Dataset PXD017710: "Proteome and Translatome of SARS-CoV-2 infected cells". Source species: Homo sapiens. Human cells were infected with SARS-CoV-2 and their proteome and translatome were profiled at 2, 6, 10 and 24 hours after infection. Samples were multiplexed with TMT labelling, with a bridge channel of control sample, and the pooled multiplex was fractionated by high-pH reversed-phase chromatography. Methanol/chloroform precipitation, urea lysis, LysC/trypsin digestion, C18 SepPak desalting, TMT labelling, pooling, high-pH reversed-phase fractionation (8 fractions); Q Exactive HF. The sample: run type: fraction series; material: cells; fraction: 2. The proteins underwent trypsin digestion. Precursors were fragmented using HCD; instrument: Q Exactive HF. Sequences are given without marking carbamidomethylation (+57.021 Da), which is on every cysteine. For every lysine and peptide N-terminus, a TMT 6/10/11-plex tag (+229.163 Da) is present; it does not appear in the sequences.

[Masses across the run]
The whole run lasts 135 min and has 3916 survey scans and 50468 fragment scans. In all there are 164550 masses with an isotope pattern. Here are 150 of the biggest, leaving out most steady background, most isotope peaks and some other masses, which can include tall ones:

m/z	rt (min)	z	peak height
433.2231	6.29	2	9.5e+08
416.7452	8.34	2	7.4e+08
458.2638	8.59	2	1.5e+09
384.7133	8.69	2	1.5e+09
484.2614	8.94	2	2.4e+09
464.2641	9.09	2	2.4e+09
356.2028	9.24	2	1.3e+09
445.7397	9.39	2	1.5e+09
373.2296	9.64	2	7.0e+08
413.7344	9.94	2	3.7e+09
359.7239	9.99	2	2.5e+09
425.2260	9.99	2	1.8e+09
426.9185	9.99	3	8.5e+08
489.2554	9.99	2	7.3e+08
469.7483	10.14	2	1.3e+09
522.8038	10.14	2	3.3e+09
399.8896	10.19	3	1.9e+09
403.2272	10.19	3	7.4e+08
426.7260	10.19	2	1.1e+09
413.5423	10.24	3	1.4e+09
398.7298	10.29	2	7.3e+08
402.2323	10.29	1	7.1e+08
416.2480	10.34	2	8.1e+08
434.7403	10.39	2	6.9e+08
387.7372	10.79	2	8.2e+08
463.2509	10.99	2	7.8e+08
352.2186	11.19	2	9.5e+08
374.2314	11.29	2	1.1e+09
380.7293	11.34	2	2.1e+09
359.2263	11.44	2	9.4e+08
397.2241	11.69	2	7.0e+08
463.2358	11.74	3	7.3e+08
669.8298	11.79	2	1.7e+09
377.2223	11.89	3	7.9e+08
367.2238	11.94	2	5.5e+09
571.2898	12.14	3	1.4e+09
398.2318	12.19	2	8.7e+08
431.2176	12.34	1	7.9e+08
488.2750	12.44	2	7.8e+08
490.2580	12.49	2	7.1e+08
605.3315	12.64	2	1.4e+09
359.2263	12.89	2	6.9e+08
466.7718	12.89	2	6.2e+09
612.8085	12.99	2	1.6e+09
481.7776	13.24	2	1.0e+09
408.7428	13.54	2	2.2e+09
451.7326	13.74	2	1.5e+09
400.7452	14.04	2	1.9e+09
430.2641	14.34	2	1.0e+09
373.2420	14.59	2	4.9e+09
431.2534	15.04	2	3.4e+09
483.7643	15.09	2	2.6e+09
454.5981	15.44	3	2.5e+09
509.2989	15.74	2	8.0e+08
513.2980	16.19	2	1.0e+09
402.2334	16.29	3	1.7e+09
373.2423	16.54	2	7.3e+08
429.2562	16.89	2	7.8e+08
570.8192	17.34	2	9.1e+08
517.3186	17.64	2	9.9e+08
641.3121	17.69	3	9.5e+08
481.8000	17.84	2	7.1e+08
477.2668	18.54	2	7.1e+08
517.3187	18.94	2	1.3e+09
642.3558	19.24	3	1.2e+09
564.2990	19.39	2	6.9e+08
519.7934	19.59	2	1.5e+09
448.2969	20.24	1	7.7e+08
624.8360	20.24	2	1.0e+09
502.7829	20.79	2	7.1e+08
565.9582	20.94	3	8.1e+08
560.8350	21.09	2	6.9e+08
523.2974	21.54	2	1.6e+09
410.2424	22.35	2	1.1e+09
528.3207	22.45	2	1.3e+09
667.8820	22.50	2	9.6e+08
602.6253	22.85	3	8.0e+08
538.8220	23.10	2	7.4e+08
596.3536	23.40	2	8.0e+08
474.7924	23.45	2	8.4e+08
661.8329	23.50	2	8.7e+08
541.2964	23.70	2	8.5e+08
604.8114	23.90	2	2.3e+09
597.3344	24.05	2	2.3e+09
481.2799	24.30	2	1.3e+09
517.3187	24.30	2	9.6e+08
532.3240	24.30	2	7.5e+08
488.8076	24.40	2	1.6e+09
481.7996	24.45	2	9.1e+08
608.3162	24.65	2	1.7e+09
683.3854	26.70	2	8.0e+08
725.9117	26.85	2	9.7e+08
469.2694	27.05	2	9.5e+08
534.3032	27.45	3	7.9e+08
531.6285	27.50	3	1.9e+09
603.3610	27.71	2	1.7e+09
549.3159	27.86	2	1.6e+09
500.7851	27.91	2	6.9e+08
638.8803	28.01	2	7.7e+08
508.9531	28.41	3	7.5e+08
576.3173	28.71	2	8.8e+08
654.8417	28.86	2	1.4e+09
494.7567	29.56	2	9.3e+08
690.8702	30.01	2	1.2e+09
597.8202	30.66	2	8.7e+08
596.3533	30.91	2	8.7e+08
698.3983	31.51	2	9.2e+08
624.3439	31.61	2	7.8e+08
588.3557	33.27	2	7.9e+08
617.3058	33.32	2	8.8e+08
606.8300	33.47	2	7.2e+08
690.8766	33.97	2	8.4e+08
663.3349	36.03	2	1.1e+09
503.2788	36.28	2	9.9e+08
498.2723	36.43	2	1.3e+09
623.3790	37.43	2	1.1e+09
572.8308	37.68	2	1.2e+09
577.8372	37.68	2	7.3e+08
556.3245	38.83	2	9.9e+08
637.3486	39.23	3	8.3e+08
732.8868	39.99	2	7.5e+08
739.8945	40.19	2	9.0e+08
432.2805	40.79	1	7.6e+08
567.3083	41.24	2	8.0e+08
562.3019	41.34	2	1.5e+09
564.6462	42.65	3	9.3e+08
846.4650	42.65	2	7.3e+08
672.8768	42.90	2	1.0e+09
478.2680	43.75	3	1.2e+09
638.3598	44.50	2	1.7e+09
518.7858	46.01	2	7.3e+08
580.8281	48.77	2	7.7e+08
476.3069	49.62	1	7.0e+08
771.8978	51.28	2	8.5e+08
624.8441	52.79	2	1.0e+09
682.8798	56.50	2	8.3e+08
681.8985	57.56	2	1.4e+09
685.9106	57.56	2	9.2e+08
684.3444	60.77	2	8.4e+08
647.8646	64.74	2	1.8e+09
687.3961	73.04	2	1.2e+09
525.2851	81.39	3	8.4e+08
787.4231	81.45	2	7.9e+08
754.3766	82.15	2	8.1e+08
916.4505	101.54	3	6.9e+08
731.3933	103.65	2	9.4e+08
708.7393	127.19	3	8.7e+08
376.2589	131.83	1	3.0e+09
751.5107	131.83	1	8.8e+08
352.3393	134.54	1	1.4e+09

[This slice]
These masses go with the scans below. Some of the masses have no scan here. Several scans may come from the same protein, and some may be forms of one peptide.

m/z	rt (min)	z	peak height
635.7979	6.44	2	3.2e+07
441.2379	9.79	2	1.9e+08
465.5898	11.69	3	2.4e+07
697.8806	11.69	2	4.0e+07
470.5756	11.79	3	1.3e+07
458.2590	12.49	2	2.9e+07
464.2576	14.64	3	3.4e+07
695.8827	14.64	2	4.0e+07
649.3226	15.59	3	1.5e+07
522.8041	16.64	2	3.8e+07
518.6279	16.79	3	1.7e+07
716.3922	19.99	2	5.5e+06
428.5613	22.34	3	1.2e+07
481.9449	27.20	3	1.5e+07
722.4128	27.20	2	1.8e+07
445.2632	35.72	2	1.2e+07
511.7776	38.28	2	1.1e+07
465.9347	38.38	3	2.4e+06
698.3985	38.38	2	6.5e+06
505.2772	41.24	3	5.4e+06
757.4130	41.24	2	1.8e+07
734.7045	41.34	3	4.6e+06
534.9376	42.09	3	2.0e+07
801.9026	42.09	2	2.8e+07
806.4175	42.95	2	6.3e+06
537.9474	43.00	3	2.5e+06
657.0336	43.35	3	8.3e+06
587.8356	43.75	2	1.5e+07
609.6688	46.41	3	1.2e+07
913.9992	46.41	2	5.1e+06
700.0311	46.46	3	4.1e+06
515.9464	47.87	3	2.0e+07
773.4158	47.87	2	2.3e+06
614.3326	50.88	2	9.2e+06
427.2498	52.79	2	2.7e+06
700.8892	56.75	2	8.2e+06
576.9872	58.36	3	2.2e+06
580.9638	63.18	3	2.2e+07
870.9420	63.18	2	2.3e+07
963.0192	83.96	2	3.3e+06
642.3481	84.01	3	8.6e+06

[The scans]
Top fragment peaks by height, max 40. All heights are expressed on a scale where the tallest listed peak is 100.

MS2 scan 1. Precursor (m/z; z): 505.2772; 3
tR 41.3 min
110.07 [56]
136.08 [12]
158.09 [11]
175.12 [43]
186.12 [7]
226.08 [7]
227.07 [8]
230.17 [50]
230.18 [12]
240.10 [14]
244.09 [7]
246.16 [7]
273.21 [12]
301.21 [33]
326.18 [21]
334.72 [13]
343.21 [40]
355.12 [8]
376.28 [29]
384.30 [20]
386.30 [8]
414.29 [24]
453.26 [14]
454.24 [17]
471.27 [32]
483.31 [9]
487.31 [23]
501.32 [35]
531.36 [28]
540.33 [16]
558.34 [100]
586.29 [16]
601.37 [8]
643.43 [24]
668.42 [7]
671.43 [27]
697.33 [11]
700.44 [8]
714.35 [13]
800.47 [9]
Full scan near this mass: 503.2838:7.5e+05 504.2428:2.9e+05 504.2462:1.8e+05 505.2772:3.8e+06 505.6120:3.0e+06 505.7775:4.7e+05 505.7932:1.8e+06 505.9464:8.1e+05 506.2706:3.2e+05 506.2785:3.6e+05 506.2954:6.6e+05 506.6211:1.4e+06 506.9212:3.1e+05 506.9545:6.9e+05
Annotated peaks: 175.12: y1, 246.16: y2, 343.21: y3, 471.27: y4, 586.29: y5, 714.35: y6, 301.21: b1, 414.29: b2, 501.32: b3, 558.34: b4, 671.43: b5, 800.47: b6, 158.09: y1-NH3, 326.18: y3-NH3, 453.26: y4-H2O, 454.24: y4-NH3, 697.33: y6-NH3, 483.31: b3-H2O, 540.33: b4-H2O, 273.21: a1, 386.30: a2, 643.43: a5, 244.09: int. QD, 230.17: cleaved tag
Peptide call: AISGLEQDQPAR, probability 99%

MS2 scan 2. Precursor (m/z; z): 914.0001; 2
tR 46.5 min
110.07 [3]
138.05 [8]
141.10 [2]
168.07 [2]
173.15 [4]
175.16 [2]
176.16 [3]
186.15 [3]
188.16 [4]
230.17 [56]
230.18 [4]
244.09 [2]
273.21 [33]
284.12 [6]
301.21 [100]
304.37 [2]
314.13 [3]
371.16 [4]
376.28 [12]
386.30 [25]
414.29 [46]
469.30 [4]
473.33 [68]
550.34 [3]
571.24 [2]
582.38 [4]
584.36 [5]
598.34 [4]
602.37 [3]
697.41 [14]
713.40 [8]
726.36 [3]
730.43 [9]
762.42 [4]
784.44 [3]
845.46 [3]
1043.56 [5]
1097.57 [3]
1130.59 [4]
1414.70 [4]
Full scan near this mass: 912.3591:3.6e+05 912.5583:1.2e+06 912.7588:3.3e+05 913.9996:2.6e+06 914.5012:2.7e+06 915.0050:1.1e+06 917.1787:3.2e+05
Annotated peaks: 376.28: y1, 473.33: y2, 602.37: y3, 730.43: y4, 845.46: y5, 1043.56: y7, 1130.59: y8, 301.21: b1, 414.29: b2, 582.38: b4, 697.41: b5, 784.44: b6, 1097.57: b9, 584.36: y3-H2O, 713.40: y4-NH3, 273.21: a1, 386.30: a2, 244.09: int. DQ, 284.12: int. PAD, 314.13: int. PTD, 371.16: int. PADS, 571.24: int. PTDQE, 230.17: cleaved tag
Peptide call: AIPADSPTDQEPK, probability 99%

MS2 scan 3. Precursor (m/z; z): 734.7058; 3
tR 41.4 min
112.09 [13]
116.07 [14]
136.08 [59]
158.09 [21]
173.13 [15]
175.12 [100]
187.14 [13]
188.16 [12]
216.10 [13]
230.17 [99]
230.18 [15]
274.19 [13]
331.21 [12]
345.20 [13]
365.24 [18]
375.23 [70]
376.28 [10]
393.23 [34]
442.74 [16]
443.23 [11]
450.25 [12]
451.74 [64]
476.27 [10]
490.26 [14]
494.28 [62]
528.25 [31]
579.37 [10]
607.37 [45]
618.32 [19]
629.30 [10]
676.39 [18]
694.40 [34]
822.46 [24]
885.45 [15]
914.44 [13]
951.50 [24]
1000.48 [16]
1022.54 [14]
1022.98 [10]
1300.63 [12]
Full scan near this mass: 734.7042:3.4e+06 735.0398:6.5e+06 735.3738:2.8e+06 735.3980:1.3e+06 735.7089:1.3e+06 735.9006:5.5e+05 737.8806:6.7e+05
Annotated peaks: 175.12: y1, 274.19: y2, 375.23: y3, 490.26: y4, 618.32: y5, 451.74: y7²⁺, 393.23: b1, 494.28: b2, 607.37: b3, 694.40: b4, 822.46: b5, 951.50: b6, 1022.54: b7, 1300.63: b9, 914.44: b13²⁺, 158.09: y1-NH3, 885.45: y7-NH3, 442.74: y7-H2O²⁺, 443.23: y7-NH3²⁺, 1000.48: y8-NH3, 476.27: b2-H2O, 676.39: b4-H2O, 365.24: a1, 579.37: a3, 216.10: int. SQ, 528.25: int. DQRQ, 112.09: imm R-NH3, 136.08: imm Y, 230.17: cleaved tag
Peptide call: YTISQEAYDQRQDTVR, probability 99%

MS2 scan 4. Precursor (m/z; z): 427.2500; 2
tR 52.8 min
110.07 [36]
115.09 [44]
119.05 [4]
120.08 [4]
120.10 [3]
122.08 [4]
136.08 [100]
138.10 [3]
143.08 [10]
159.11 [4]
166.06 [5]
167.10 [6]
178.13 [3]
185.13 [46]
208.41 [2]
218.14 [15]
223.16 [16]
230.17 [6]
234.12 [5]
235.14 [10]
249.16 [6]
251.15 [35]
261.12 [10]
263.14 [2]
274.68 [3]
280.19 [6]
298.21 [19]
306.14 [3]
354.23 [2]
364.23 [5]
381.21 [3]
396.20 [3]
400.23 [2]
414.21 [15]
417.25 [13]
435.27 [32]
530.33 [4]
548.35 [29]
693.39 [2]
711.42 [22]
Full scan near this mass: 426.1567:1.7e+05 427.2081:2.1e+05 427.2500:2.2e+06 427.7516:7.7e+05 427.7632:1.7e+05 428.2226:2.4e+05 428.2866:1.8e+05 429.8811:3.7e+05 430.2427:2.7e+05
Annotated peaks: no ion series assigned
Peptide call: unassigned

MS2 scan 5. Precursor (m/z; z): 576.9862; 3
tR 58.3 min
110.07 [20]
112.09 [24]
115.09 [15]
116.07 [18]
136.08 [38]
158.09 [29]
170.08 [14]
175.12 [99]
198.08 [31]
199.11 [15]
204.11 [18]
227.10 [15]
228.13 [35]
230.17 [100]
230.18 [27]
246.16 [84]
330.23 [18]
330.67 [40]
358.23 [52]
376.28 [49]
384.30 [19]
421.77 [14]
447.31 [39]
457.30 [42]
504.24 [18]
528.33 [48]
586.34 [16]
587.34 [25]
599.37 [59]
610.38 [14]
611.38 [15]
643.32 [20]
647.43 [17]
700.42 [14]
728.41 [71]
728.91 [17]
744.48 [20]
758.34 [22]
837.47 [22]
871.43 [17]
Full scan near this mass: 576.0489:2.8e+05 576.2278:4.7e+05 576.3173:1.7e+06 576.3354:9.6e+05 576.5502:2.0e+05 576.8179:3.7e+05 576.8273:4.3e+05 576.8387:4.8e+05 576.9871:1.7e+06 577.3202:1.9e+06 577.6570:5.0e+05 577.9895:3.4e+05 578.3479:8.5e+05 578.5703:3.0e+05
Annotated peaks: 175.12: y1, 246.16: y2, 504.24: y4, 330.67: y5²⁺, 358.23: b1, 457.30: b2, 528.33: b3, 599.37: b4, 728.41: b5, 158.09: y1-NH3, 643.32: y5-NH3, 758.34: y6-NH3, 871.43: y7-NH3, 330.23: a1, 700.42: a5, 112.09: imm R-NH3, 230.17: cleaved tag
Peptide call: QVAAELLDREEAR, probability 99%

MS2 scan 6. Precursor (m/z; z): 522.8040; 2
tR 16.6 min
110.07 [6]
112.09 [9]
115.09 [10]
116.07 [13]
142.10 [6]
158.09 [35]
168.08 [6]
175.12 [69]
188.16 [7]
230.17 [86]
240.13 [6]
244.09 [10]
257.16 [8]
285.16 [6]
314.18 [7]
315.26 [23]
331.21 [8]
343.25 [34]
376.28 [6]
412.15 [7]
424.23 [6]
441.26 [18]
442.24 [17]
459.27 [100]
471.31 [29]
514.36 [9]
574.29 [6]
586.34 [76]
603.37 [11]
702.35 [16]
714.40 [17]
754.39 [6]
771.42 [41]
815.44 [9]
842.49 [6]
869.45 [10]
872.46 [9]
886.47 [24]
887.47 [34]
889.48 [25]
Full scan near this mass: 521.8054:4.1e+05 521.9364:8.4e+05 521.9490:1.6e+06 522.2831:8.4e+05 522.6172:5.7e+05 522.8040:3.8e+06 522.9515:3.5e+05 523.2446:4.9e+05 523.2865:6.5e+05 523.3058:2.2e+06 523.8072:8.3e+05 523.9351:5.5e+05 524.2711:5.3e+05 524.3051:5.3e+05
Annotated peaks: 175.12: y1, 331.21: y3, 459.27: y4, 574.29: y5, 702.35: y6, 343.25: b1, 471.31: b2, 586.34: b3, 714.40: b4, 771.42: b5, 158.09: y1-NH3, 257.16: y2-NH3, 314.18: y3-NH3, 441.26: y4-H2O, 442.24: y4-NH3, 754.39: b5-NH3, 315.26: a1, 244.09: int. QD, 285.16: int. QGV, 112.09: imm R-NH3, 230.17: cleaved tag
Peptide call: IQDQGVR, probability 99%

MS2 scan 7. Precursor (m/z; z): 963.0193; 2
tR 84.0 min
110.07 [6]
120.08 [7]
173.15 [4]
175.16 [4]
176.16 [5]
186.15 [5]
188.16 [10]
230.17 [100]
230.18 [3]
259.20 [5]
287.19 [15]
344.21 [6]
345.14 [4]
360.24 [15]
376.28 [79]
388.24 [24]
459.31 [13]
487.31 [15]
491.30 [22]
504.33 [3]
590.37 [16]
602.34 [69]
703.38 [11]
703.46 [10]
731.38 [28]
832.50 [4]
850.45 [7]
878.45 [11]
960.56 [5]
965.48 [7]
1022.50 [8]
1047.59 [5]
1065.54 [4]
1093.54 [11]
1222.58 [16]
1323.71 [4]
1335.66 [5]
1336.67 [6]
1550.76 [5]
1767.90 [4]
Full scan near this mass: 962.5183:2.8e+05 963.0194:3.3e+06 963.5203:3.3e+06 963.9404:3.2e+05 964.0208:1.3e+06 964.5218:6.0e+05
Annotated peaks: 376.28: y1, 491.30: y2, 590.37: y3, 703.46: y4, 832.50: y5, 960.56: y7, 1047.59: y8, 1323.71: y10, 287.19: b1, 388.24: b2, 487.31: b3, 602.34: b4, 731.38: b5, 878.45: b6, 965.48: b7, 1022.50: b8, 1093.54: b9, 1222.58: b10, 1335.66: b11, 259.20: a1, 360.24: a2, 459.31: a3, 703.38: a5, 850.45: a6, 1065.54: a9, 345.14: int. SGAE, 120.08: imm F, 230.17: cleaved tag, 1336.67: b11 iso1
Peptide call: GTVDEFSGAEIVDK, probability 99%

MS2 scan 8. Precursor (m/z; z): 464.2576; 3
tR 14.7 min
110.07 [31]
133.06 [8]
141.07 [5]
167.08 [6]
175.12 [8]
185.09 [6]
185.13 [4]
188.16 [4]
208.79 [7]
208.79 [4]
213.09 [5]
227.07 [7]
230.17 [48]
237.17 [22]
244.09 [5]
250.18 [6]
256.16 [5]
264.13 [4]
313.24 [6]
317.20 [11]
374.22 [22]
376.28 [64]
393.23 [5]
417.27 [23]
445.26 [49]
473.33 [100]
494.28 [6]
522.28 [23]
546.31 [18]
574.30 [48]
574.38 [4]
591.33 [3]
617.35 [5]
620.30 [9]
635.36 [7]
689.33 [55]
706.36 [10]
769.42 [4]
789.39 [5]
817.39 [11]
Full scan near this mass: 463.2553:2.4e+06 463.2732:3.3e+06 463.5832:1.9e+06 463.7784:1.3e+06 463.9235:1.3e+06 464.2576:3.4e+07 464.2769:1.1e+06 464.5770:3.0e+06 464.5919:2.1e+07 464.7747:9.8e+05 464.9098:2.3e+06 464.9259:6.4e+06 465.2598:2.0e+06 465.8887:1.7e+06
Annotated peaks: 376.28: y1, 473.33: y2, 237.17: y2²⁺, 574.38: y3, 317.20: b1, 374.22: b2, 445.26: b3, 574.30: b4, 689.33: b5, 817.39: b6, 417.27: a3, 546.31: a4, 789.39: a6, 244.09: int. DQ, 230.17: cleaved tag
Peptide call: SGAEDQTPK, probability 99%

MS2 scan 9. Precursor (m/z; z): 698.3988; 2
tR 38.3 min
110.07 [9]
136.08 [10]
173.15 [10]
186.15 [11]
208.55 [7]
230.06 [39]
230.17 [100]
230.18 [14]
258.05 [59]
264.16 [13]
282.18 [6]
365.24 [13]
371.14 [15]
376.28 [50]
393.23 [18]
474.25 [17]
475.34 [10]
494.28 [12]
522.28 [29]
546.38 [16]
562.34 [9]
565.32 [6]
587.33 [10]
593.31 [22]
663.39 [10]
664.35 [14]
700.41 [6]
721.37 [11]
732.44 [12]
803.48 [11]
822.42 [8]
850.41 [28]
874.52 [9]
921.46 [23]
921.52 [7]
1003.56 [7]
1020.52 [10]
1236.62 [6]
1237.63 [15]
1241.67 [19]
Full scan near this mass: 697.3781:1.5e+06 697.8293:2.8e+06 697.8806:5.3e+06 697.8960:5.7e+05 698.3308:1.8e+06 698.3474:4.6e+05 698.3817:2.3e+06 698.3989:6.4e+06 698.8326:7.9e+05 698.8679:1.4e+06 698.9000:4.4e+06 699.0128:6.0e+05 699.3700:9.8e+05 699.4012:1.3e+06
Annotated peaks: 376.28: y1, 475.34: y2, 546.38: y3, 732.44: y5, 803.48: y6, 874.52: y7, 1003.56: y8, 393.23: b1, 522.28: b2, 593.31: b3, 664.35: b4, 721.37: b5, 850.41: b6, 921.46: b7, 1020.52: b8, 365.24: a1, 494.28: a2, 565.32: a3, 822.42: a6, 136.08: imm Y, 230.17: cleaved tag
Peptide call: YEAAGEAVK, probability 99%

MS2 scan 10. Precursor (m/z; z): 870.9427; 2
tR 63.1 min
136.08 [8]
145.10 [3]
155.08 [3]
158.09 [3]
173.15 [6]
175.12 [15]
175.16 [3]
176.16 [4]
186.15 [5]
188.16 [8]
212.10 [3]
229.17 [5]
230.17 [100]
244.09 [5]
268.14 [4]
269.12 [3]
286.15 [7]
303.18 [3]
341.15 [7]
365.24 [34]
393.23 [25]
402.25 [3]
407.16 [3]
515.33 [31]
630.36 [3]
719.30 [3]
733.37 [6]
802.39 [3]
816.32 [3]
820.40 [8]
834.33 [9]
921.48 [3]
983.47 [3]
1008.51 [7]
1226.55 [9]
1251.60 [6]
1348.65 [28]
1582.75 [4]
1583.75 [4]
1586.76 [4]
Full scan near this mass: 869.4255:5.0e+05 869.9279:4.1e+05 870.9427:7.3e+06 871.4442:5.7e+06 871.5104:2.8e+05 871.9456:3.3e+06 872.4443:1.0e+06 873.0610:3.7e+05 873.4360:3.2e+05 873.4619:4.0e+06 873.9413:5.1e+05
Annotated peaks: 175.12: y1, 303.18: y2, 402.25: y3, 515.33: y4, 630.36: y5, 921.48: y7, 1008.51: y8, 1251.60: y11, 1348.65: y12, 393.23: b1, 733.37: b5, 820.40: b6, 983.47: b7, 1226.55: b9, 158.09: y1-NH3, 286.15: y2-NH3, 802.39: b6-H2O, 365.24: a1, 155.08: int. PG, 212.10: int. PGG, 244.09: int. QD, 341.15: int. PGGE, 407.16: int. YQD, 136.08: imm Y, 230.17: cleaved tag
Peptide call: YPGGESYQDLVQR, probability 99%

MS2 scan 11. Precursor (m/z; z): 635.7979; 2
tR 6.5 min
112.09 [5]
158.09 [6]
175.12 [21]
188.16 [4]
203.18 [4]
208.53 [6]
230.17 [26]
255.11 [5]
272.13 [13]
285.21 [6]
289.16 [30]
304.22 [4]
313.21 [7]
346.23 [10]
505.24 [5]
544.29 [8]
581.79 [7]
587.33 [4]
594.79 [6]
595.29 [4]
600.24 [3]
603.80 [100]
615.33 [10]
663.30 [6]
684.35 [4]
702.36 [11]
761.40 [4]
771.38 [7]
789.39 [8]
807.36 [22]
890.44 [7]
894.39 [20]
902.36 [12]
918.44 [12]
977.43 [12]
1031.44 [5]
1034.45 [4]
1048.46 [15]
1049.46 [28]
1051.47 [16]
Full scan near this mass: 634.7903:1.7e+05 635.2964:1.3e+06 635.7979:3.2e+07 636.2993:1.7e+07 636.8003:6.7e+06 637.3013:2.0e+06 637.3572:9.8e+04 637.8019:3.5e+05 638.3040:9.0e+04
Annotated peaks: 175.12: y1, 289.16: y2, 505.24: y4, 663.30: y6, 807.36: y8, 894.39: y9, 158.09: y1-NH3, 272.13: y2-NH3, 544.29: b4-CH4SO, 615.33: b5-CH4SO, 702.36: b6-CH4SO, 789.39: b7-CH4SO, 918.44: b8-CH4SO, 603.80: prec-CH4SO²⁺, 112.09: imm R-NH3, 230.17: cleaved tag
Peptide call: M(+15.99)SGSASSENR, probability 99%

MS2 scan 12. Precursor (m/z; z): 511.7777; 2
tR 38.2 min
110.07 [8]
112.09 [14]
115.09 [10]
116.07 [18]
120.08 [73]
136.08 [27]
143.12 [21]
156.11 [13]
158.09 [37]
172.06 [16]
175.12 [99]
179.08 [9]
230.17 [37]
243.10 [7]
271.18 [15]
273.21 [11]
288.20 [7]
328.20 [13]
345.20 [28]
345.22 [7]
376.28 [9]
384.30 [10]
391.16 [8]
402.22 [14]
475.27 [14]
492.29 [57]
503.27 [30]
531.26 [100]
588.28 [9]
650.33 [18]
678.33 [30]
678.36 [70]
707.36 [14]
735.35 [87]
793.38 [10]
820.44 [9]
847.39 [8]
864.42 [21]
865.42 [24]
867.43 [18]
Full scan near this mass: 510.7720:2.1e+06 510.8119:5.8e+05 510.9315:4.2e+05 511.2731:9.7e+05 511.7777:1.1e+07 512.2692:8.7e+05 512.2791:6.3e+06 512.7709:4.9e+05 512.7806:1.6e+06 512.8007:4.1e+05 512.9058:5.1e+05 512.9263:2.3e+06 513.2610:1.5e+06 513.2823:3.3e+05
Annotated peaks: 175.12: y1, 288.20: y2, 345.22: y3, 492.29: y4, 678.36: y6, 345.20: b1, 402.22: b2, 531.26: b3, 678.33: b4, 735.35: b5, 158.09: y1-NH3, 271.18: y2-NH3, 328.20: y3-NH3, 475.27: y4-NH3, 650.33: a4, 707.36: a5, 503.27: prec-NH3²⁺, 391.16: int. GEFG, 112.09: imm R-NH3, 120.08: imm F, 230.17: cleaved tag
Peptide call: DGEFGIR, probability 99%

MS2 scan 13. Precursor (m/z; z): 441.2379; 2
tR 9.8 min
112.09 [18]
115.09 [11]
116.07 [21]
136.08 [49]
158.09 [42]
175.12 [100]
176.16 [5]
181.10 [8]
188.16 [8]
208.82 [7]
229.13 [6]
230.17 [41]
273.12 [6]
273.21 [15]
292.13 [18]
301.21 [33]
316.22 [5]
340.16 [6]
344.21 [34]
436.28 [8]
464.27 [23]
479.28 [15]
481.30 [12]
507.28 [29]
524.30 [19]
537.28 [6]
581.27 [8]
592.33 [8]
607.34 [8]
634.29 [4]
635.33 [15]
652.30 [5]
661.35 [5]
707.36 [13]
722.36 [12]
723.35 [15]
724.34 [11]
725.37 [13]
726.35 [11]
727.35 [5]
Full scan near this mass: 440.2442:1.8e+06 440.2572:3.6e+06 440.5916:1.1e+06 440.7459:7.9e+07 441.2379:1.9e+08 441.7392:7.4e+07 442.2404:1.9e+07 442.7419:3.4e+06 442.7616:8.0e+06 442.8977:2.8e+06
Annotated peaks: no ion series assigned
Peptide call: not identified

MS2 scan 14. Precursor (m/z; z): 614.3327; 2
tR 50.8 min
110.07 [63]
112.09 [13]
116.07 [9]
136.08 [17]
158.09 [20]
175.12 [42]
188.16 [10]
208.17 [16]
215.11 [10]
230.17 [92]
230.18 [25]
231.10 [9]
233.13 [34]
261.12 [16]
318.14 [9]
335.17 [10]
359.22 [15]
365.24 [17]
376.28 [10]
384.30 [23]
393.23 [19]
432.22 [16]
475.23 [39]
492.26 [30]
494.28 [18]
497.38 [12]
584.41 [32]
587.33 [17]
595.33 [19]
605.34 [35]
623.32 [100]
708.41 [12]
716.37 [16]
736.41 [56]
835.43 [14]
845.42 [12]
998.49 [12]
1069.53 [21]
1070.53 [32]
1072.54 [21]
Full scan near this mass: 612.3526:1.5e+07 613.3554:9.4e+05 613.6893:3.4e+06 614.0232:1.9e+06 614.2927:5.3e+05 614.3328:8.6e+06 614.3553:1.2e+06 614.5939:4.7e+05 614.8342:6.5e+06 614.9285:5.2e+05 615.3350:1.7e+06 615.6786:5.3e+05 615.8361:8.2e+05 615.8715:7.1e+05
Annotated peaks: 175.12: y1, 492.26: y4, 605.34: y5, 835.43: y7, 393.23: b1, 494.28: b2, 623.32: b3, 736.41: b4, 158.09: y1-NH3, 215.11: y2-NH3, 475.23: y4-NH3, 716.37: y6-H2O, 365.24: a1, 595.33: a3, 708.41: a4, 231.10: int. TE, 233.13: int. PY-CO, 261.12: int. PY, 318.14: int. PYG, 112.09: imm R-NH3, 136.08: imm Y, 230.17: cleaved tag
Peptide call: YTELPYGR, probability 99%

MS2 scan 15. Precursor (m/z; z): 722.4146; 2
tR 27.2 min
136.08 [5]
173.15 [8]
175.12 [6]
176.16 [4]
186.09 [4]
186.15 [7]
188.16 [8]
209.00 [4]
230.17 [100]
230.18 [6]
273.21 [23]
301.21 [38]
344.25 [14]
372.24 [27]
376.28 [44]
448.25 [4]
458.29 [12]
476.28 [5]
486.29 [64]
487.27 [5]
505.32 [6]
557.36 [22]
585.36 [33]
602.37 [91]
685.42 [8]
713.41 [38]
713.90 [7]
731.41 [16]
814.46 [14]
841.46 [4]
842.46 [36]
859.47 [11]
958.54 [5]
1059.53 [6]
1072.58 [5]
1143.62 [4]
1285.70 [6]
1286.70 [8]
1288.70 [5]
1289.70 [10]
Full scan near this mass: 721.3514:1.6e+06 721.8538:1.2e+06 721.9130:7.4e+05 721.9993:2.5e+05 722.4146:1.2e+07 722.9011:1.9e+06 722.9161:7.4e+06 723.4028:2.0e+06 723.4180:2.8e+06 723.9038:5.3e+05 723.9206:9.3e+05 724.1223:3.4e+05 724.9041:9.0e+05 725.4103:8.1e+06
Annotated peaks: 376.28: y1, 505.32: y2, 602.37: y3, 731.41: y4, 859.47: y5, 958.54: y6, 1072.58: y7, 1143.62: y8, 301.21: b1, 372.24: b2, 486.29: b3, 585.36: b4, 713.41: b5, 842.46: b6, 841.46: y5-H2O, 273.21: a1, 344.25: a2, 458.29: a3, 557.36: a4, 685.42: a5, 814.46: a6, 713.90: prec-NH3²⁺, 186.09: int. AN, 230.17: cleaved tag
Peptide call: AANVQEPEK, probability 99%

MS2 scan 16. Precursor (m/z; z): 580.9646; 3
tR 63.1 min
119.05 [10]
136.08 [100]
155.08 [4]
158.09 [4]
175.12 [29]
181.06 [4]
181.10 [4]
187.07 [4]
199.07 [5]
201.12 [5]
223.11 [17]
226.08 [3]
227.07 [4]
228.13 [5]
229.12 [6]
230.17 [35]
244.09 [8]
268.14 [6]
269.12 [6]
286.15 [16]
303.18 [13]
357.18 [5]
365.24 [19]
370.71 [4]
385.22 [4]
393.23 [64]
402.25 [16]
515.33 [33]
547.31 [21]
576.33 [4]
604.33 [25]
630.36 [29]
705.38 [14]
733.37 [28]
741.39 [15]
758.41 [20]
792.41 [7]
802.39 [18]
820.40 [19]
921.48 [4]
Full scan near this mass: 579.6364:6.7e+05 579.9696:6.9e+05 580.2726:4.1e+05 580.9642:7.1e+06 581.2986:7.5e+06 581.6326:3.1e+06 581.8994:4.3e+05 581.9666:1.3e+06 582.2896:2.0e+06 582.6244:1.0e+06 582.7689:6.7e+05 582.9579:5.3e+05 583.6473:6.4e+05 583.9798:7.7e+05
The same neutral mass as scan 10, at another charge and at about the same time. The peaks in common include scan 10's b5, b6, y1, y2, y3, y4, y5 and y7.
Annotated peaks: 175.12: y1, 303.18: y2, 402.25: y3, 515.33: y4, 630.36: y5, 758.41: y6, 921.48: y7, 393.23: b1, 547.31: b3, 604.33: b4, 733.37: b5, 820.40: b6, 158.09: y1-NH3, 286.15: y2-NH3, 385.22: y3-NH3, 741.39: y6-NH3, 370.71: y6-H2O²⁺, 802.39: b6-H2O, 365.24: a1, 576.33: a4, 705.38: a5, 792.41: a6, 155.08: int. PG, 187.07: int. GE, 201.12: int. DL-CO, 228.13: int. VQ, 229.12: int. DL, 244.09: int. QD, 357.18: int. QDL, 136.08: imm Y, 230.17: cleaved tag
Peptide call: YPGGESYQDLVQR, probability 99%

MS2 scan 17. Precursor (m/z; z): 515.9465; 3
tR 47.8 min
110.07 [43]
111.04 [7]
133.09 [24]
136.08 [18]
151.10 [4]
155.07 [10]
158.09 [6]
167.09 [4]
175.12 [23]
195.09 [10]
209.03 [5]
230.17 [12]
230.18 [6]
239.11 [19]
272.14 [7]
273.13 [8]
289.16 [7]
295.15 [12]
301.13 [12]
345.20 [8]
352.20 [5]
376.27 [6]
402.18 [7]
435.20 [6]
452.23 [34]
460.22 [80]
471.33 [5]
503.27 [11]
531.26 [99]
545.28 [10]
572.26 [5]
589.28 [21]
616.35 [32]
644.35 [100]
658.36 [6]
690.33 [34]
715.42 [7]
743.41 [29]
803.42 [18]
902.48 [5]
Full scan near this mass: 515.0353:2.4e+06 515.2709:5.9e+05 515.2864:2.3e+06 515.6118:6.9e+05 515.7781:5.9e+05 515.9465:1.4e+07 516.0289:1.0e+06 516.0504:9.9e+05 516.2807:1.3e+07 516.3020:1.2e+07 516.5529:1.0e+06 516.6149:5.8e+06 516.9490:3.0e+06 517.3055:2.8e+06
Annotated peaks: 175.12: y1, 289.16: y2, 452.23: y3, 589.28: y4, 295.15: y4²⁺, 690.33: y5, 803.42: y6, 902.48: y7, 345.20: b1, 460.22: b2, 531.26: b3, 644.35: b4, 743.41: b5, 158.09: y1-NH3, 272.14: y2-NH3, 435.20: y3-NH3, 572.26: y4-NH3, 503.27: a3, 616.35: a4, 715.42: a5, 239.11: int. TH, 273.13: int. HY-CO, 301.13: int. HY, 352.20: int. ITH, 402.18: int. THY, 110.07: imm H, 136.08: imm Y, 230.17: cleaved tag
Peptide call: DDALVITHYNR, probability 99%

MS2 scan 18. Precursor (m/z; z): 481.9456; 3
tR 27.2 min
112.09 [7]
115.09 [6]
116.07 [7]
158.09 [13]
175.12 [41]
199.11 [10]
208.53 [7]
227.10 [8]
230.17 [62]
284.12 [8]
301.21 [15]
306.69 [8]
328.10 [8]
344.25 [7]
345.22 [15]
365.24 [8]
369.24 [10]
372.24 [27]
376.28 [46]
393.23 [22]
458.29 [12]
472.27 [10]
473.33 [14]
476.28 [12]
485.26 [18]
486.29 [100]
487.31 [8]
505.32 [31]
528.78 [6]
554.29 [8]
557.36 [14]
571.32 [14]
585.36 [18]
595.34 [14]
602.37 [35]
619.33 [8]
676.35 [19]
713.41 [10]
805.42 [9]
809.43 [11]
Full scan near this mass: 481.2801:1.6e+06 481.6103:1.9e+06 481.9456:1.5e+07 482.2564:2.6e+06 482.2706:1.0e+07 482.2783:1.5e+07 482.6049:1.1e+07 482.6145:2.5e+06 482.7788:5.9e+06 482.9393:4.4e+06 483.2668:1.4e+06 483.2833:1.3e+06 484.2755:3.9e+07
The same neutral mass as scan 15, in a different charge state and at about the same time. Shared peaks include that scan's b1, b2, b3, b4, b5, y1, y2 and y3.
Annotated peaks: 376.28: y1, 505.32: y2, 602.37: y3, 301.21: b1, 372.24: b2, 486.29: b3, 585.36: b4, 713.41: b5, 487.31: y2-H2O, 344.25: a2, 458.29: a3, 557.36: a4, 199.11: int. EP-CO, 227.10: int. EP, 230.17: cleaved tag
Peptide call: AANVQEPEK, probability 99%

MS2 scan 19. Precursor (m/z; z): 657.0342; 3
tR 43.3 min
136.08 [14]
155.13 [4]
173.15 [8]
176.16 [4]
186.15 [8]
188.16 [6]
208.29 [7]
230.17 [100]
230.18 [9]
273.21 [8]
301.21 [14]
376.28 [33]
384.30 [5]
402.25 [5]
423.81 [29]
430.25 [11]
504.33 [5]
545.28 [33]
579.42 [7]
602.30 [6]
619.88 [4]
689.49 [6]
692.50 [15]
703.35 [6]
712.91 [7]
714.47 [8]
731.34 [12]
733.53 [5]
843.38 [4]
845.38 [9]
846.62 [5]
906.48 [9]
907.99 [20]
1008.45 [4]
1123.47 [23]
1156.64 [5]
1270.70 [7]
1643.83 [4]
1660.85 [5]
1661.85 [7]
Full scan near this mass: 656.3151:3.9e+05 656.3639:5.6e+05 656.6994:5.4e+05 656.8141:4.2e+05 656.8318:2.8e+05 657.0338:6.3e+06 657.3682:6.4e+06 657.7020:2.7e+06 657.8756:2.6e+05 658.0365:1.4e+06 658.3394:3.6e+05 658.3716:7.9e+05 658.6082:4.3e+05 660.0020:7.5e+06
Annotated peaks: 376.28: y1, 733.53: y2, 846.62: y3, 423.81: y3²⁺, 619.88: y6²⁺, 712.91: y8²⁺, 301.21: b1, 430.25: b2, 545.28: b3, 602.30: b4, 731.34: b5, 845.38: b6, 1008.45: b7, 1123.47: b8, 273.21: a1, 402.25: a2, 703.35: a5, 136.08: imm Y, 230.17: cleaved tag
Peptide call: AEDGENYDIKK, probability 99%

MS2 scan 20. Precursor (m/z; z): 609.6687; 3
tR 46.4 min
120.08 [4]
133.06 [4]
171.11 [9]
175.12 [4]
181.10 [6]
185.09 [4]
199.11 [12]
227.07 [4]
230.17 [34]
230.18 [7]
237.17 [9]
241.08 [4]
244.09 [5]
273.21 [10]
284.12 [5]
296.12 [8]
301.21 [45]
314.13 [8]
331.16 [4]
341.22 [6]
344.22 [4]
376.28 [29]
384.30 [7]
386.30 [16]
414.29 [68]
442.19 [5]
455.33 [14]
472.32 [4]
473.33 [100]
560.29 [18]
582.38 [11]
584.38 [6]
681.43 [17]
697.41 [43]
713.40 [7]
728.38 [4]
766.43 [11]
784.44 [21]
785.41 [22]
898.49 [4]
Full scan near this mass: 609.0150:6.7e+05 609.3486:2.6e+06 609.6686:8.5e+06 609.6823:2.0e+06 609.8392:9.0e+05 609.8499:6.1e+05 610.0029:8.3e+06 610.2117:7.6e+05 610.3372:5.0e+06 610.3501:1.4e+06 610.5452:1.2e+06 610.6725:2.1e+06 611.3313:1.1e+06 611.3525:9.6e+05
Same neutral mass as scan 2, at another charge and at about the same time. The peaks in common include that scan's b1, b2, b4, b5, b6, y1 and y2.
Annotated peaks: 376.28: y1, 473.33: y2, 237.17: y2²⁺, 301.21: b1, 414.29: b2, 582.38: b4, 697.41: b5, 784.44: b6, 713.40: y4-NH3, 766.43: b6-H2O, 273.21: a1, 386.30: a2, 171.11: int. PT-CO, 181.10: int. PT-H2O, 185.09: int. SP, 199.11: int. PT, 244.09: int. DQ, 284.12: int. PAD, 296.12: int. PTD-H2O, 314.13: int. PTD, 442.19: int. PTDQ, 230.17: cleaved tag
Peptide call: AIPADSPTDQEPK, probability 99%

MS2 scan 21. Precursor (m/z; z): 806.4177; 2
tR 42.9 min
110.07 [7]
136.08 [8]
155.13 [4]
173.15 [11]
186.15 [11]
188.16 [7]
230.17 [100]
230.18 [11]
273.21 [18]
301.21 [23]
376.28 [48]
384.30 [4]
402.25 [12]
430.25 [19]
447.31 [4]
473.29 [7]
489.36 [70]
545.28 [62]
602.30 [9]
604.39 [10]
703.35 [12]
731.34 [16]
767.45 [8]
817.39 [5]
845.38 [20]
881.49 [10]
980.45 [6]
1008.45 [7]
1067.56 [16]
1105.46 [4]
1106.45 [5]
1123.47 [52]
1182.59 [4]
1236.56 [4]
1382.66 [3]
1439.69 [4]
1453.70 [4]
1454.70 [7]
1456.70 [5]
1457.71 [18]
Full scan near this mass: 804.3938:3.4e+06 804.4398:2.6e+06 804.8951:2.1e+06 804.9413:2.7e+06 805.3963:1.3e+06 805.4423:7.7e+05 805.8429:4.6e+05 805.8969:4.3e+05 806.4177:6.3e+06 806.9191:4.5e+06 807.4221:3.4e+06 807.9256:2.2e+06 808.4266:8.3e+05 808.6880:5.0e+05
Compared with scan 19, this peptide measures about 357.26 Da lighter. Shared peaks include scan 19's b2, b3, b4, b5, b6, b7, b8 and y1. Shifted by that mass: scan 19's y3 to 489.36 (y2 here).
Annotated peaks: 376.28: y1, 489.36: y2, 604.39: y3, 767.45: y4, 881.49: y5, 1067.56: y7, 1182.59: y8, 301.21: b1, 430.25: b2, 545.28: b3, 602.30: b4, 731.34: b5, 845.38: b6, 1008.45: b7, 1123.47: b8, 1236.56: b9, 1105.46: b8-H2O, 1106.45: b8-NH3, 273.21: a1, 402.25: a2, 703.35: a5, 817.39: a6, 980.45: a7, 136.08: imm Y, 230.17: cleaved tag
Peptide call: AEDGENYDIK, probability 99%

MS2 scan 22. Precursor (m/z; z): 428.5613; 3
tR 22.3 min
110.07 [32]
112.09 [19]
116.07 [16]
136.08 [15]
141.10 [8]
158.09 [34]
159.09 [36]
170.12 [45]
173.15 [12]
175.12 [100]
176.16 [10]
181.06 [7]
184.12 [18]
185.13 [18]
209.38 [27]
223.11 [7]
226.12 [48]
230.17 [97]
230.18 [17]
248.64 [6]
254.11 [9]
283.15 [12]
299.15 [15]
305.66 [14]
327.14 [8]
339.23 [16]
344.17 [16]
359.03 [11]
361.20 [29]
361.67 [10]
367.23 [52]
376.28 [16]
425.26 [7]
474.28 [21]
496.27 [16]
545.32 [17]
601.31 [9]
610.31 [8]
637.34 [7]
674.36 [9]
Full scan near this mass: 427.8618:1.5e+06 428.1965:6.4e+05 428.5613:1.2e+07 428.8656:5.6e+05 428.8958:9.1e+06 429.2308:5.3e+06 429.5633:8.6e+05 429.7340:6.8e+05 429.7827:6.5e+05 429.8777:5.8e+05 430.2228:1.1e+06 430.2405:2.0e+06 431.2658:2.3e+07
Annotated peaks: 175.12: y1, 361.20: y2, 474.28: y3, 545.32: y4, 674.36: y5, 367.23: b1, 184.12: b1²⁺, 496.27: b2, 248.64: b2²⁺, 610.31: b3, 305.66: b3²⁺, 158.09: y1-NH3, 344.17: y2-NH3, 361.67: b4-NH3²⁺, 339.23: a1, 185.13: int. AL, 110.07: imm H, 112.09: imm R-NH3, 159.09: imm W, 230.17: cleaved tag
Peptide call: HENEALWR, probability 99%

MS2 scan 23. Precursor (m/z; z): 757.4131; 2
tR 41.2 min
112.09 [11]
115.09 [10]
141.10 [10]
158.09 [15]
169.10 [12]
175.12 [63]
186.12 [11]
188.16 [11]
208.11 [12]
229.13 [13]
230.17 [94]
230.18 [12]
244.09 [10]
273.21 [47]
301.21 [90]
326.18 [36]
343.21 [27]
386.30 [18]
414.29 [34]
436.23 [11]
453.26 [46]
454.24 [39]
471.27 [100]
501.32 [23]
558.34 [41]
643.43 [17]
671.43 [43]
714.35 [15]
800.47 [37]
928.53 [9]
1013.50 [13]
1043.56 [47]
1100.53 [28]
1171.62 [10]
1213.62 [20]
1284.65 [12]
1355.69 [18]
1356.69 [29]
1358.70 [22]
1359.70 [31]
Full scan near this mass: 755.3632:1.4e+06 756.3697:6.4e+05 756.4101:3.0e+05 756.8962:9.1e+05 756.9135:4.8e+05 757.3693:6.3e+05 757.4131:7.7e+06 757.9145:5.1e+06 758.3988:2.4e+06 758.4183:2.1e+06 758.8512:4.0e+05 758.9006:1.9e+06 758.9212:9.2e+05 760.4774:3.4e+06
The same neutral mass as scan 1, in a different charge state and at about the same time. Shared peaks include that scan's b3, b4, b5, b6, y1, y3, y4 and y6.
Annotated peaks: 175.12: y1, 343.21: y3, 471.27: y4, 714.35: y6, 1013.50: y9, 1100.53: y10, 1213.62: y11, 301.21: b1, 414.29: b2, 501.32: b3, 558.34: b4, 671.43: b5, 800.47: b6, 928.53: b7, 1043.56: b8, 1171.62: b9, 158.09: y1-NH3, 229.13: y2-NH3, 326.18: y3-NH3, 453.26: y4-H2O, 454.24: y4-NH3, 273.21: a1, 386.30: a2, 643.43: a5, 141.10: int. PA-CO, 169.10: int. PA, 244.09: int. QD, 112.09: imm R-NH3, 230.17: cleaved tag
Peptide call: AISGLEQDQPAR, probability 99%

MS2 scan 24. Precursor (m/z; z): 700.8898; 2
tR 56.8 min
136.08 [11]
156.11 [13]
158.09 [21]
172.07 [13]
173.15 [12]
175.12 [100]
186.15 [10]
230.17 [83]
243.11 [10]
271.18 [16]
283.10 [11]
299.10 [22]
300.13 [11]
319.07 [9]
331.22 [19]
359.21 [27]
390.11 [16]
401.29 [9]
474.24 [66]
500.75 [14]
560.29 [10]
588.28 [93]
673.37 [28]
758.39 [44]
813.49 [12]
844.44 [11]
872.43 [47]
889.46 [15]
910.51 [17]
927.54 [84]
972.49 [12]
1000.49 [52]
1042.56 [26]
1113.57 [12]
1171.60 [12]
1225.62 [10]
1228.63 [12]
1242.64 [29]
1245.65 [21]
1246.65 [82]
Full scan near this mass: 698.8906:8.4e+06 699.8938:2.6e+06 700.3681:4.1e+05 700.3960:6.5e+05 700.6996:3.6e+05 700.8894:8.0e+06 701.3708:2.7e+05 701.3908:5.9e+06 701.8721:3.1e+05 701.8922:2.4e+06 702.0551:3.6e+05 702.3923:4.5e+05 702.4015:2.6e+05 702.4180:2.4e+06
Annotated peaks: 175.12: y1, 401.29: y3, 813.49: y7, 927.54: y8, 1042.56: y9, 359.21: b1, 474.24: b2, 588.28: b3, 758.39: b5, 872.43: b6, 1000.49: b7, 1113.57: b8, 158.09: y1-NH3, 271.18: y2-NH3, 910.51: y8-NH3, 331.22: a1, 560.29: a3, 844.44: a6, 972.49: a7, 172.07: int. GN, 243.11: int. NQ, 300.13: int. GNQ, 230.17: cleaved tag
Peptide call: EDNIGNQLLR, probability 99%

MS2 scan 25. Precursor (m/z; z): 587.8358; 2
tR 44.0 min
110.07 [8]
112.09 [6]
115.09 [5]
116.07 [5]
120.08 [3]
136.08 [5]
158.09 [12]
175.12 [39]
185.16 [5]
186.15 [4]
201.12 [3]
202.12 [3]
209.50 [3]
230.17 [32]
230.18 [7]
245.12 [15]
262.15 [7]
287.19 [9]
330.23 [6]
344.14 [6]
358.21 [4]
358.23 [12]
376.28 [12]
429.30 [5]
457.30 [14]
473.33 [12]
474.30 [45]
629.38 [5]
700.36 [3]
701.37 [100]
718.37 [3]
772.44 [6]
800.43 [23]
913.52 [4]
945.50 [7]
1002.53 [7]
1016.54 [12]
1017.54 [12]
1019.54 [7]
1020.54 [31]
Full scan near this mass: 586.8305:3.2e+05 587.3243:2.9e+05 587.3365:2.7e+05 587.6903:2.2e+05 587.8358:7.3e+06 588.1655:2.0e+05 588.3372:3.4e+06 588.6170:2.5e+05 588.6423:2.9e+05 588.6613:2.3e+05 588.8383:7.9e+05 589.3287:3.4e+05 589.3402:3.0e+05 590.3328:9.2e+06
Annotated peaks: 175.12: y1, 262.15: y2, 474.30: y4, 718.37: y6, 287.19: b1, 358.23: b2, 457.30: b3, 701.37: b5, 800.43: b6, 913.52: b7, 158.09: y1-NH3, 245.12: y2-NH3, 358.21: y3-NH3, 700.36: y6-H2O, 330.23: a2, 429.30: a3, 772.44: a6, 201.12: int. IS, 344.14: int. VED, 112.09: imm R-NH3, 230.17: cleaved tag
Peptide call: GAVEDVISR, probability 99%

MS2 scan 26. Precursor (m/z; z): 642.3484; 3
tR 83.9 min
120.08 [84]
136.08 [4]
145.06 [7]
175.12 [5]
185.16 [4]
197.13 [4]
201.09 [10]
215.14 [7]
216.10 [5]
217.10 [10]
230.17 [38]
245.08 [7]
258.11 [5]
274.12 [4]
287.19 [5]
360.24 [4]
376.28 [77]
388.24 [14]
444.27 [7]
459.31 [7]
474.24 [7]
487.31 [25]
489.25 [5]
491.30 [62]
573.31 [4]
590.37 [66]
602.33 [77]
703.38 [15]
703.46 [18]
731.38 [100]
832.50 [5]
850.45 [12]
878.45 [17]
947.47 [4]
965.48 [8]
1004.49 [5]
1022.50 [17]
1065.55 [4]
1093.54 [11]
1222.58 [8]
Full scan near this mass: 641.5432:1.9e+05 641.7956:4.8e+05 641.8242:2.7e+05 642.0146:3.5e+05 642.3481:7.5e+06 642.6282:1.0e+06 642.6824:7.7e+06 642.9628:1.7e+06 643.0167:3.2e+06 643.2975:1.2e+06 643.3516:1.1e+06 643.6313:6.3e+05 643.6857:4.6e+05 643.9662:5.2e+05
The same neutral mass as scan 7, at another charge and at about the same time. Shared peaks include scan 7's b8, b9, b10, y1, y2, y3, y4 and y5.
Annotated peaks: 376.28: y1, 491.30: y2, 590.37: y3, 703.46: y4, 832.50: y5, 287.19: b1, 388.24: b2, 487.31: b3, 602.33: b4, 731.38: b5, 878.45: b6, 965.48: b7, 1022.50: b8, 1093.54: b9, 1222.58: b10, 947.47: b7-H2O, 1004.49: b8-H2O, 360.24: a2, 459.31: a3, 703.38: a5, 850.45: a6, 1065.55: a9, 145.06: int. SG, 201.09: int. AE, 216.10: int. SGA, 245.08: int. DE, 258.11: int. GAE, 120.08: imm F, 230.17: cleaved tag
Peptide call: GTVDEFSGAEIVDK, probability 99%

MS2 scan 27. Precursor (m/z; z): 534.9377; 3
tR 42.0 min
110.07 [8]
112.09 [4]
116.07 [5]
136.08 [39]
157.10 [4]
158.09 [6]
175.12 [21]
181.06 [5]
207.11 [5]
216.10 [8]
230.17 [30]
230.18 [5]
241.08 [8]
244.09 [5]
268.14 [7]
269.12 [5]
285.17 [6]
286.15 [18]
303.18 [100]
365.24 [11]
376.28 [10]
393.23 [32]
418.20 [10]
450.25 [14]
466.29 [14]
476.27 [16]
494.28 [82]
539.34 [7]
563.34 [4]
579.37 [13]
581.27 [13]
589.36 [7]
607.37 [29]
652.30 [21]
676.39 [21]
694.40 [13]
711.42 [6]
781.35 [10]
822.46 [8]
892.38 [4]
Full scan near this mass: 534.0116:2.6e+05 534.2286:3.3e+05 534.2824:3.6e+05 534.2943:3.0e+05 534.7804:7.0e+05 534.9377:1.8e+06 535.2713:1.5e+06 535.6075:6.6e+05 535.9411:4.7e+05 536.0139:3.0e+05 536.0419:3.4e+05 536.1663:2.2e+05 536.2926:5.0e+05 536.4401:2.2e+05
Against scan 3, this peptide measures about 599.30 Da lighter. Recurring here: that scan's b1, b2, b3, b4, b5 and y1.
Annotated peaks: 175.12: y1, 303.18: y2, 418.20: y3, 581.27: y4, 652.30: y5, 781.35: y6, 393.23: b1, 494.28: b2, 607.37: b3, 694.40: b4, 822.46: b5, 158.09: y1-NH3, 285.17: y2-H2O, 286.15: y2-NH3, 892.38: y7-NH3, 476.27: b2-H2O, 589.36: b3-H2O, 676.39: b4-H2O, 365.24: a1, 466.29: a2, 579.37: a3, 216.10: int. SQ, 244.09: int. DQ, 112.09: imm R-NH3, 136.08: imm Y, 230.17: cleaved tag
Peptide call: YTISQEAYDQR, probability 99%

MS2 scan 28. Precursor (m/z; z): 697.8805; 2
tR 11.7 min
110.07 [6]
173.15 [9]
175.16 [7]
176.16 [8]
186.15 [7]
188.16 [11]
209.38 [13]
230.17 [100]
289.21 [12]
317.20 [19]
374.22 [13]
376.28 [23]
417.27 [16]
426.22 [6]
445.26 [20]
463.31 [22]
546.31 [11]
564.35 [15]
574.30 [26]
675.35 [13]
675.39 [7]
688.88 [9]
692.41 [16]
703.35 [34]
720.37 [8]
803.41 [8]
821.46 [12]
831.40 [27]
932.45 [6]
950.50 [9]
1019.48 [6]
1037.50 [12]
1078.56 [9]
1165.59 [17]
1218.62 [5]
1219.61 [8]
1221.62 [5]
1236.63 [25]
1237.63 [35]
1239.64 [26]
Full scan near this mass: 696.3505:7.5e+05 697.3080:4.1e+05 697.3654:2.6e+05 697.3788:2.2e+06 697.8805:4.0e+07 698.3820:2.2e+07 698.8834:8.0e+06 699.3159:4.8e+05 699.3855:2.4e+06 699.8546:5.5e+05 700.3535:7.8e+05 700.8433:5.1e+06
Annotated peaks: 376.28: y1, 463.31: y2, 564.35: y3, 692.41: y4, 821.46: y5, 950.50: y6, 1078.56: y8, 317.20: b1, 374.22: b2, 445.26: b3, 574.30: b4, 703.35: b5, 831.40: b6, 932.45: b7, 1019.48: b8, 675.39: y4-NH3, 289.21: a1, 417.27: a3, 546.31: a4, 675.35: a5, 803.41: a6, 688.88: prec-H2O²⁺, 230.17: cleaved tag
Peptide call: SGAEEQTSK, probability 99%

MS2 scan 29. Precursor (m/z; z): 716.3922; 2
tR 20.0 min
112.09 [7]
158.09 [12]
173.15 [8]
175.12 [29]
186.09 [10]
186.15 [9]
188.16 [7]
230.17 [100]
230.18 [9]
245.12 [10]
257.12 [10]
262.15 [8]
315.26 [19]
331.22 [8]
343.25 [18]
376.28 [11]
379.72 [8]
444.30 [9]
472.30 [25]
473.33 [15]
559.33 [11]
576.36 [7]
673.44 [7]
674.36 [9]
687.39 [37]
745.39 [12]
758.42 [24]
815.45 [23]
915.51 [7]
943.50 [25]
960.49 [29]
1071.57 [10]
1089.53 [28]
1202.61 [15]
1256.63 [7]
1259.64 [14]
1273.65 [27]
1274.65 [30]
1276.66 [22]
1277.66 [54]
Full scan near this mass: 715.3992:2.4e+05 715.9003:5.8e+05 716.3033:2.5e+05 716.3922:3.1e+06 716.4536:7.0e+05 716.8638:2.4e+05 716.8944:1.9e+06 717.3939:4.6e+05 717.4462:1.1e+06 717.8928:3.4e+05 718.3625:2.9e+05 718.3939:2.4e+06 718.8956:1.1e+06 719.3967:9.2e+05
Annotated peaks: 175.12: y1, 262.15: y2, 674.36: y6, 745.39: y7, 960.49: y9, 1089.53: y10, 343.25: b1, 472.30: b2, 559.33: b3, 687.39: b4, 758.42: b5, 815.45: b6, 943.50: b7, 1071.57: b8, 158.09: y1-NH3, 245.12: y2-NH3, 315.26: a1, 444.30: a2, 915.51: a7, 186.09: int. GQ, 257.12: int. QQ, 112.09: imm R-NH3, 230.17: cleaved tag
Peptide call: LESQAGQQVSR, probability 99%

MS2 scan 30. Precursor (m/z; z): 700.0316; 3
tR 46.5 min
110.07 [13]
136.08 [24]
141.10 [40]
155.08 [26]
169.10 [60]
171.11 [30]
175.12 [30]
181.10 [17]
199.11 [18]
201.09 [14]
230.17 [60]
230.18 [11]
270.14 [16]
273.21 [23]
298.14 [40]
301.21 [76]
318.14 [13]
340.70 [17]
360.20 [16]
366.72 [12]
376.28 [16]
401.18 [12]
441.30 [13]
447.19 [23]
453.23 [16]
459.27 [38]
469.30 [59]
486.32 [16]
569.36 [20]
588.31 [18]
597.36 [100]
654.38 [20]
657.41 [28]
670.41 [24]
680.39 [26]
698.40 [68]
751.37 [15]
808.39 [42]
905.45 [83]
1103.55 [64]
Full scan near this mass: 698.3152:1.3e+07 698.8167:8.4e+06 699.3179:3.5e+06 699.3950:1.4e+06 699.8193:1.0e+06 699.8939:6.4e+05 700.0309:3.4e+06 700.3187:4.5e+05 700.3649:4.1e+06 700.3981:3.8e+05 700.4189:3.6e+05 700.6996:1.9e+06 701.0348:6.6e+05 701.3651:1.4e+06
Annotated peaks: 175.12: y1, 360.20: y3, 459.27: y4, 588.31: y5, 751.37: y6, 808.39: y7, 905.45: y8, 453.23: y8²⁺, 1103.55: y10, 301.21: b1, 469.30: b3, 597.36: b4, 698.40: b5, 680.39: b5-H2O, 273.21: a1, 441.30: a3, 569.36: a4, 670.41: a5, 141.10: int. PA-CO, 155.08: int. PG, 169.10: int. PA, 171.11: int. TP-CO, 181.10: int. TP-H2O, 199.11: int. TP, 201.09: int. AE, 270.14: int. TPA, 298.14: int. PAE, 318.14: int. PGY, 447.19: int. PGYE, 136.08: imm Y, 230.17: cleaved tag
Peptide call: APAQTPAEPTPGYEVGQR, probability 99%

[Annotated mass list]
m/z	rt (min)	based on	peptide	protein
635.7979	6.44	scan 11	M(+15.99)SGSASSENR	TGOLN2
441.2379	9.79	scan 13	not assigned	-
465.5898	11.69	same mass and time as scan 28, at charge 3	SGAEEQTSK	TGOLN2
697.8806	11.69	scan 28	SGAEEQTSK	TGOLN2
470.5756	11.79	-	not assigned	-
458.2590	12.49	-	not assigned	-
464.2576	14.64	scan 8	SGAEDQTPK	TGOLN2
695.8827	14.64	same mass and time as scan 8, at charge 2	SGAEDQTPK	TGOLN2
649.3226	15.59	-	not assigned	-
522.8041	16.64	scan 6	IQDQGVR	ZPR1
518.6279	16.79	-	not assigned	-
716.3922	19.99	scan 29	LESQAGQQVSR	TSC2
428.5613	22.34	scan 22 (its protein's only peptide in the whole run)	HENEALWR	HSF1 (rests on one peptide)
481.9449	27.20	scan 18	AANVQEPEK	RRP1
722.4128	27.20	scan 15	AANVQEPEK	RRP1
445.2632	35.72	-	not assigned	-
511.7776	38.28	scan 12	DGEFGIR	XPNPEP2
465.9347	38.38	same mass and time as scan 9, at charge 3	YEAAGEAVK	NKRF
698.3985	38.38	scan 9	YEAAGEAVK	NKRF
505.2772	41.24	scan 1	AISGLEQDQPAR	ZPR1
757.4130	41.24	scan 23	AISGLEQDQPAR	ZPR1
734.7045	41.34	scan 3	YTISQEAYDQRQDTVR	TBCB
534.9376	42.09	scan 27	YTISQEAYDQR	TBCB
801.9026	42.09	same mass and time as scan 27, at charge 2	YTISQEAYDQR	TBCB
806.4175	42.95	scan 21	AEDGENYDIK	TBCA
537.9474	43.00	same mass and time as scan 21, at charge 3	AEDGENYDIK	TBCA
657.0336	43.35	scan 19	AEDGENYDIKK	TBCA
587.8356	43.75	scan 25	GAVEDVISR	NKRF
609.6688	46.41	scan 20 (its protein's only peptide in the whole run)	AIPADSPTDQEPK	FLVCR1 (rests on one peptide)
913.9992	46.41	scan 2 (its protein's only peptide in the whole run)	AIPADSPTDQEPK	FLVCR1 (rests on one peptide)
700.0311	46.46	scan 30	APAQTPAEPTPGYEVGQR	TSC2
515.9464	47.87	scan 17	DDALVITHYNR	ZPR1
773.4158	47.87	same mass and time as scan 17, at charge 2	DDALVITHYNR	ZPR1
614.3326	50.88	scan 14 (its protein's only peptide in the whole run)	YTELPYGR	CTSS (rests on one peptide)
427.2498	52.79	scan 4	not assigned	-
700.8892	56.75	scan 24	EDNIGNQLLR	NKRF
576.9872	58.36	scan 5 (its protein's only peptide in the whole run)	QVAAELLDREEAR	FRA10AC1 (rests on one peptide)
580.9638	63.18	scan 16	YPGGESYQDLVQR	PFKFB2
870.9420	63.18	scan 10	YPGGESYQDLVQR	PFKFB2
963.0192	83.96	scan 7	GTVDEFSGAEIVDK	XPNPEP2
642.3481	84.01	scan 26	GTVDEFSGAEIVDK	XPNPEP2

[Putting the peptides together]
- Scans 1, 6, 17 and 23: 3 peptides of Zinc finger protein ZPR1 (ZPR1, O75312). These scans cover residues 96-102, 153-164 and 214-224 of its 459 residues.
- Scans 3 and 27: 2 peptides of Tubulin-folding cofactor B (TBCB, Q99426). These scans cover residues 107-122 of its 244 residues.
- Scans 7, 12 and 26: 2 peptides of Xaa-Pro aminopeptidase 2 (XPNPEP2, O43895). These scans cover residues 390-403 and 561-567 of its 674 residues.
- Scans 8, 11 and 28: 3 peptides of Trans-Golgi network integral membrane protein 2 (TGOLN2, O43493). These scans cover residues 196-204, 238-246 and 346-355 of its 437 residues.
- Scans 9, 24 and 25: 3 peptides of NF-kappa-B-repressing factor (NKRF, O15226). These scans cover residues 501-509, 525-533 and 551-560 of its 690 residues.
- Scans 19 and 21: 2 peptides of Tubulin-specific chaperone A (TBCA, O75347). These scans cover residues 42-52 of its 108 residues.
- Scans 29 and 30: 2 peptides of Tuberin (TSC2, P49815). These scans cover residues 1112-1122 and 1776-1793 of its 1807 residues.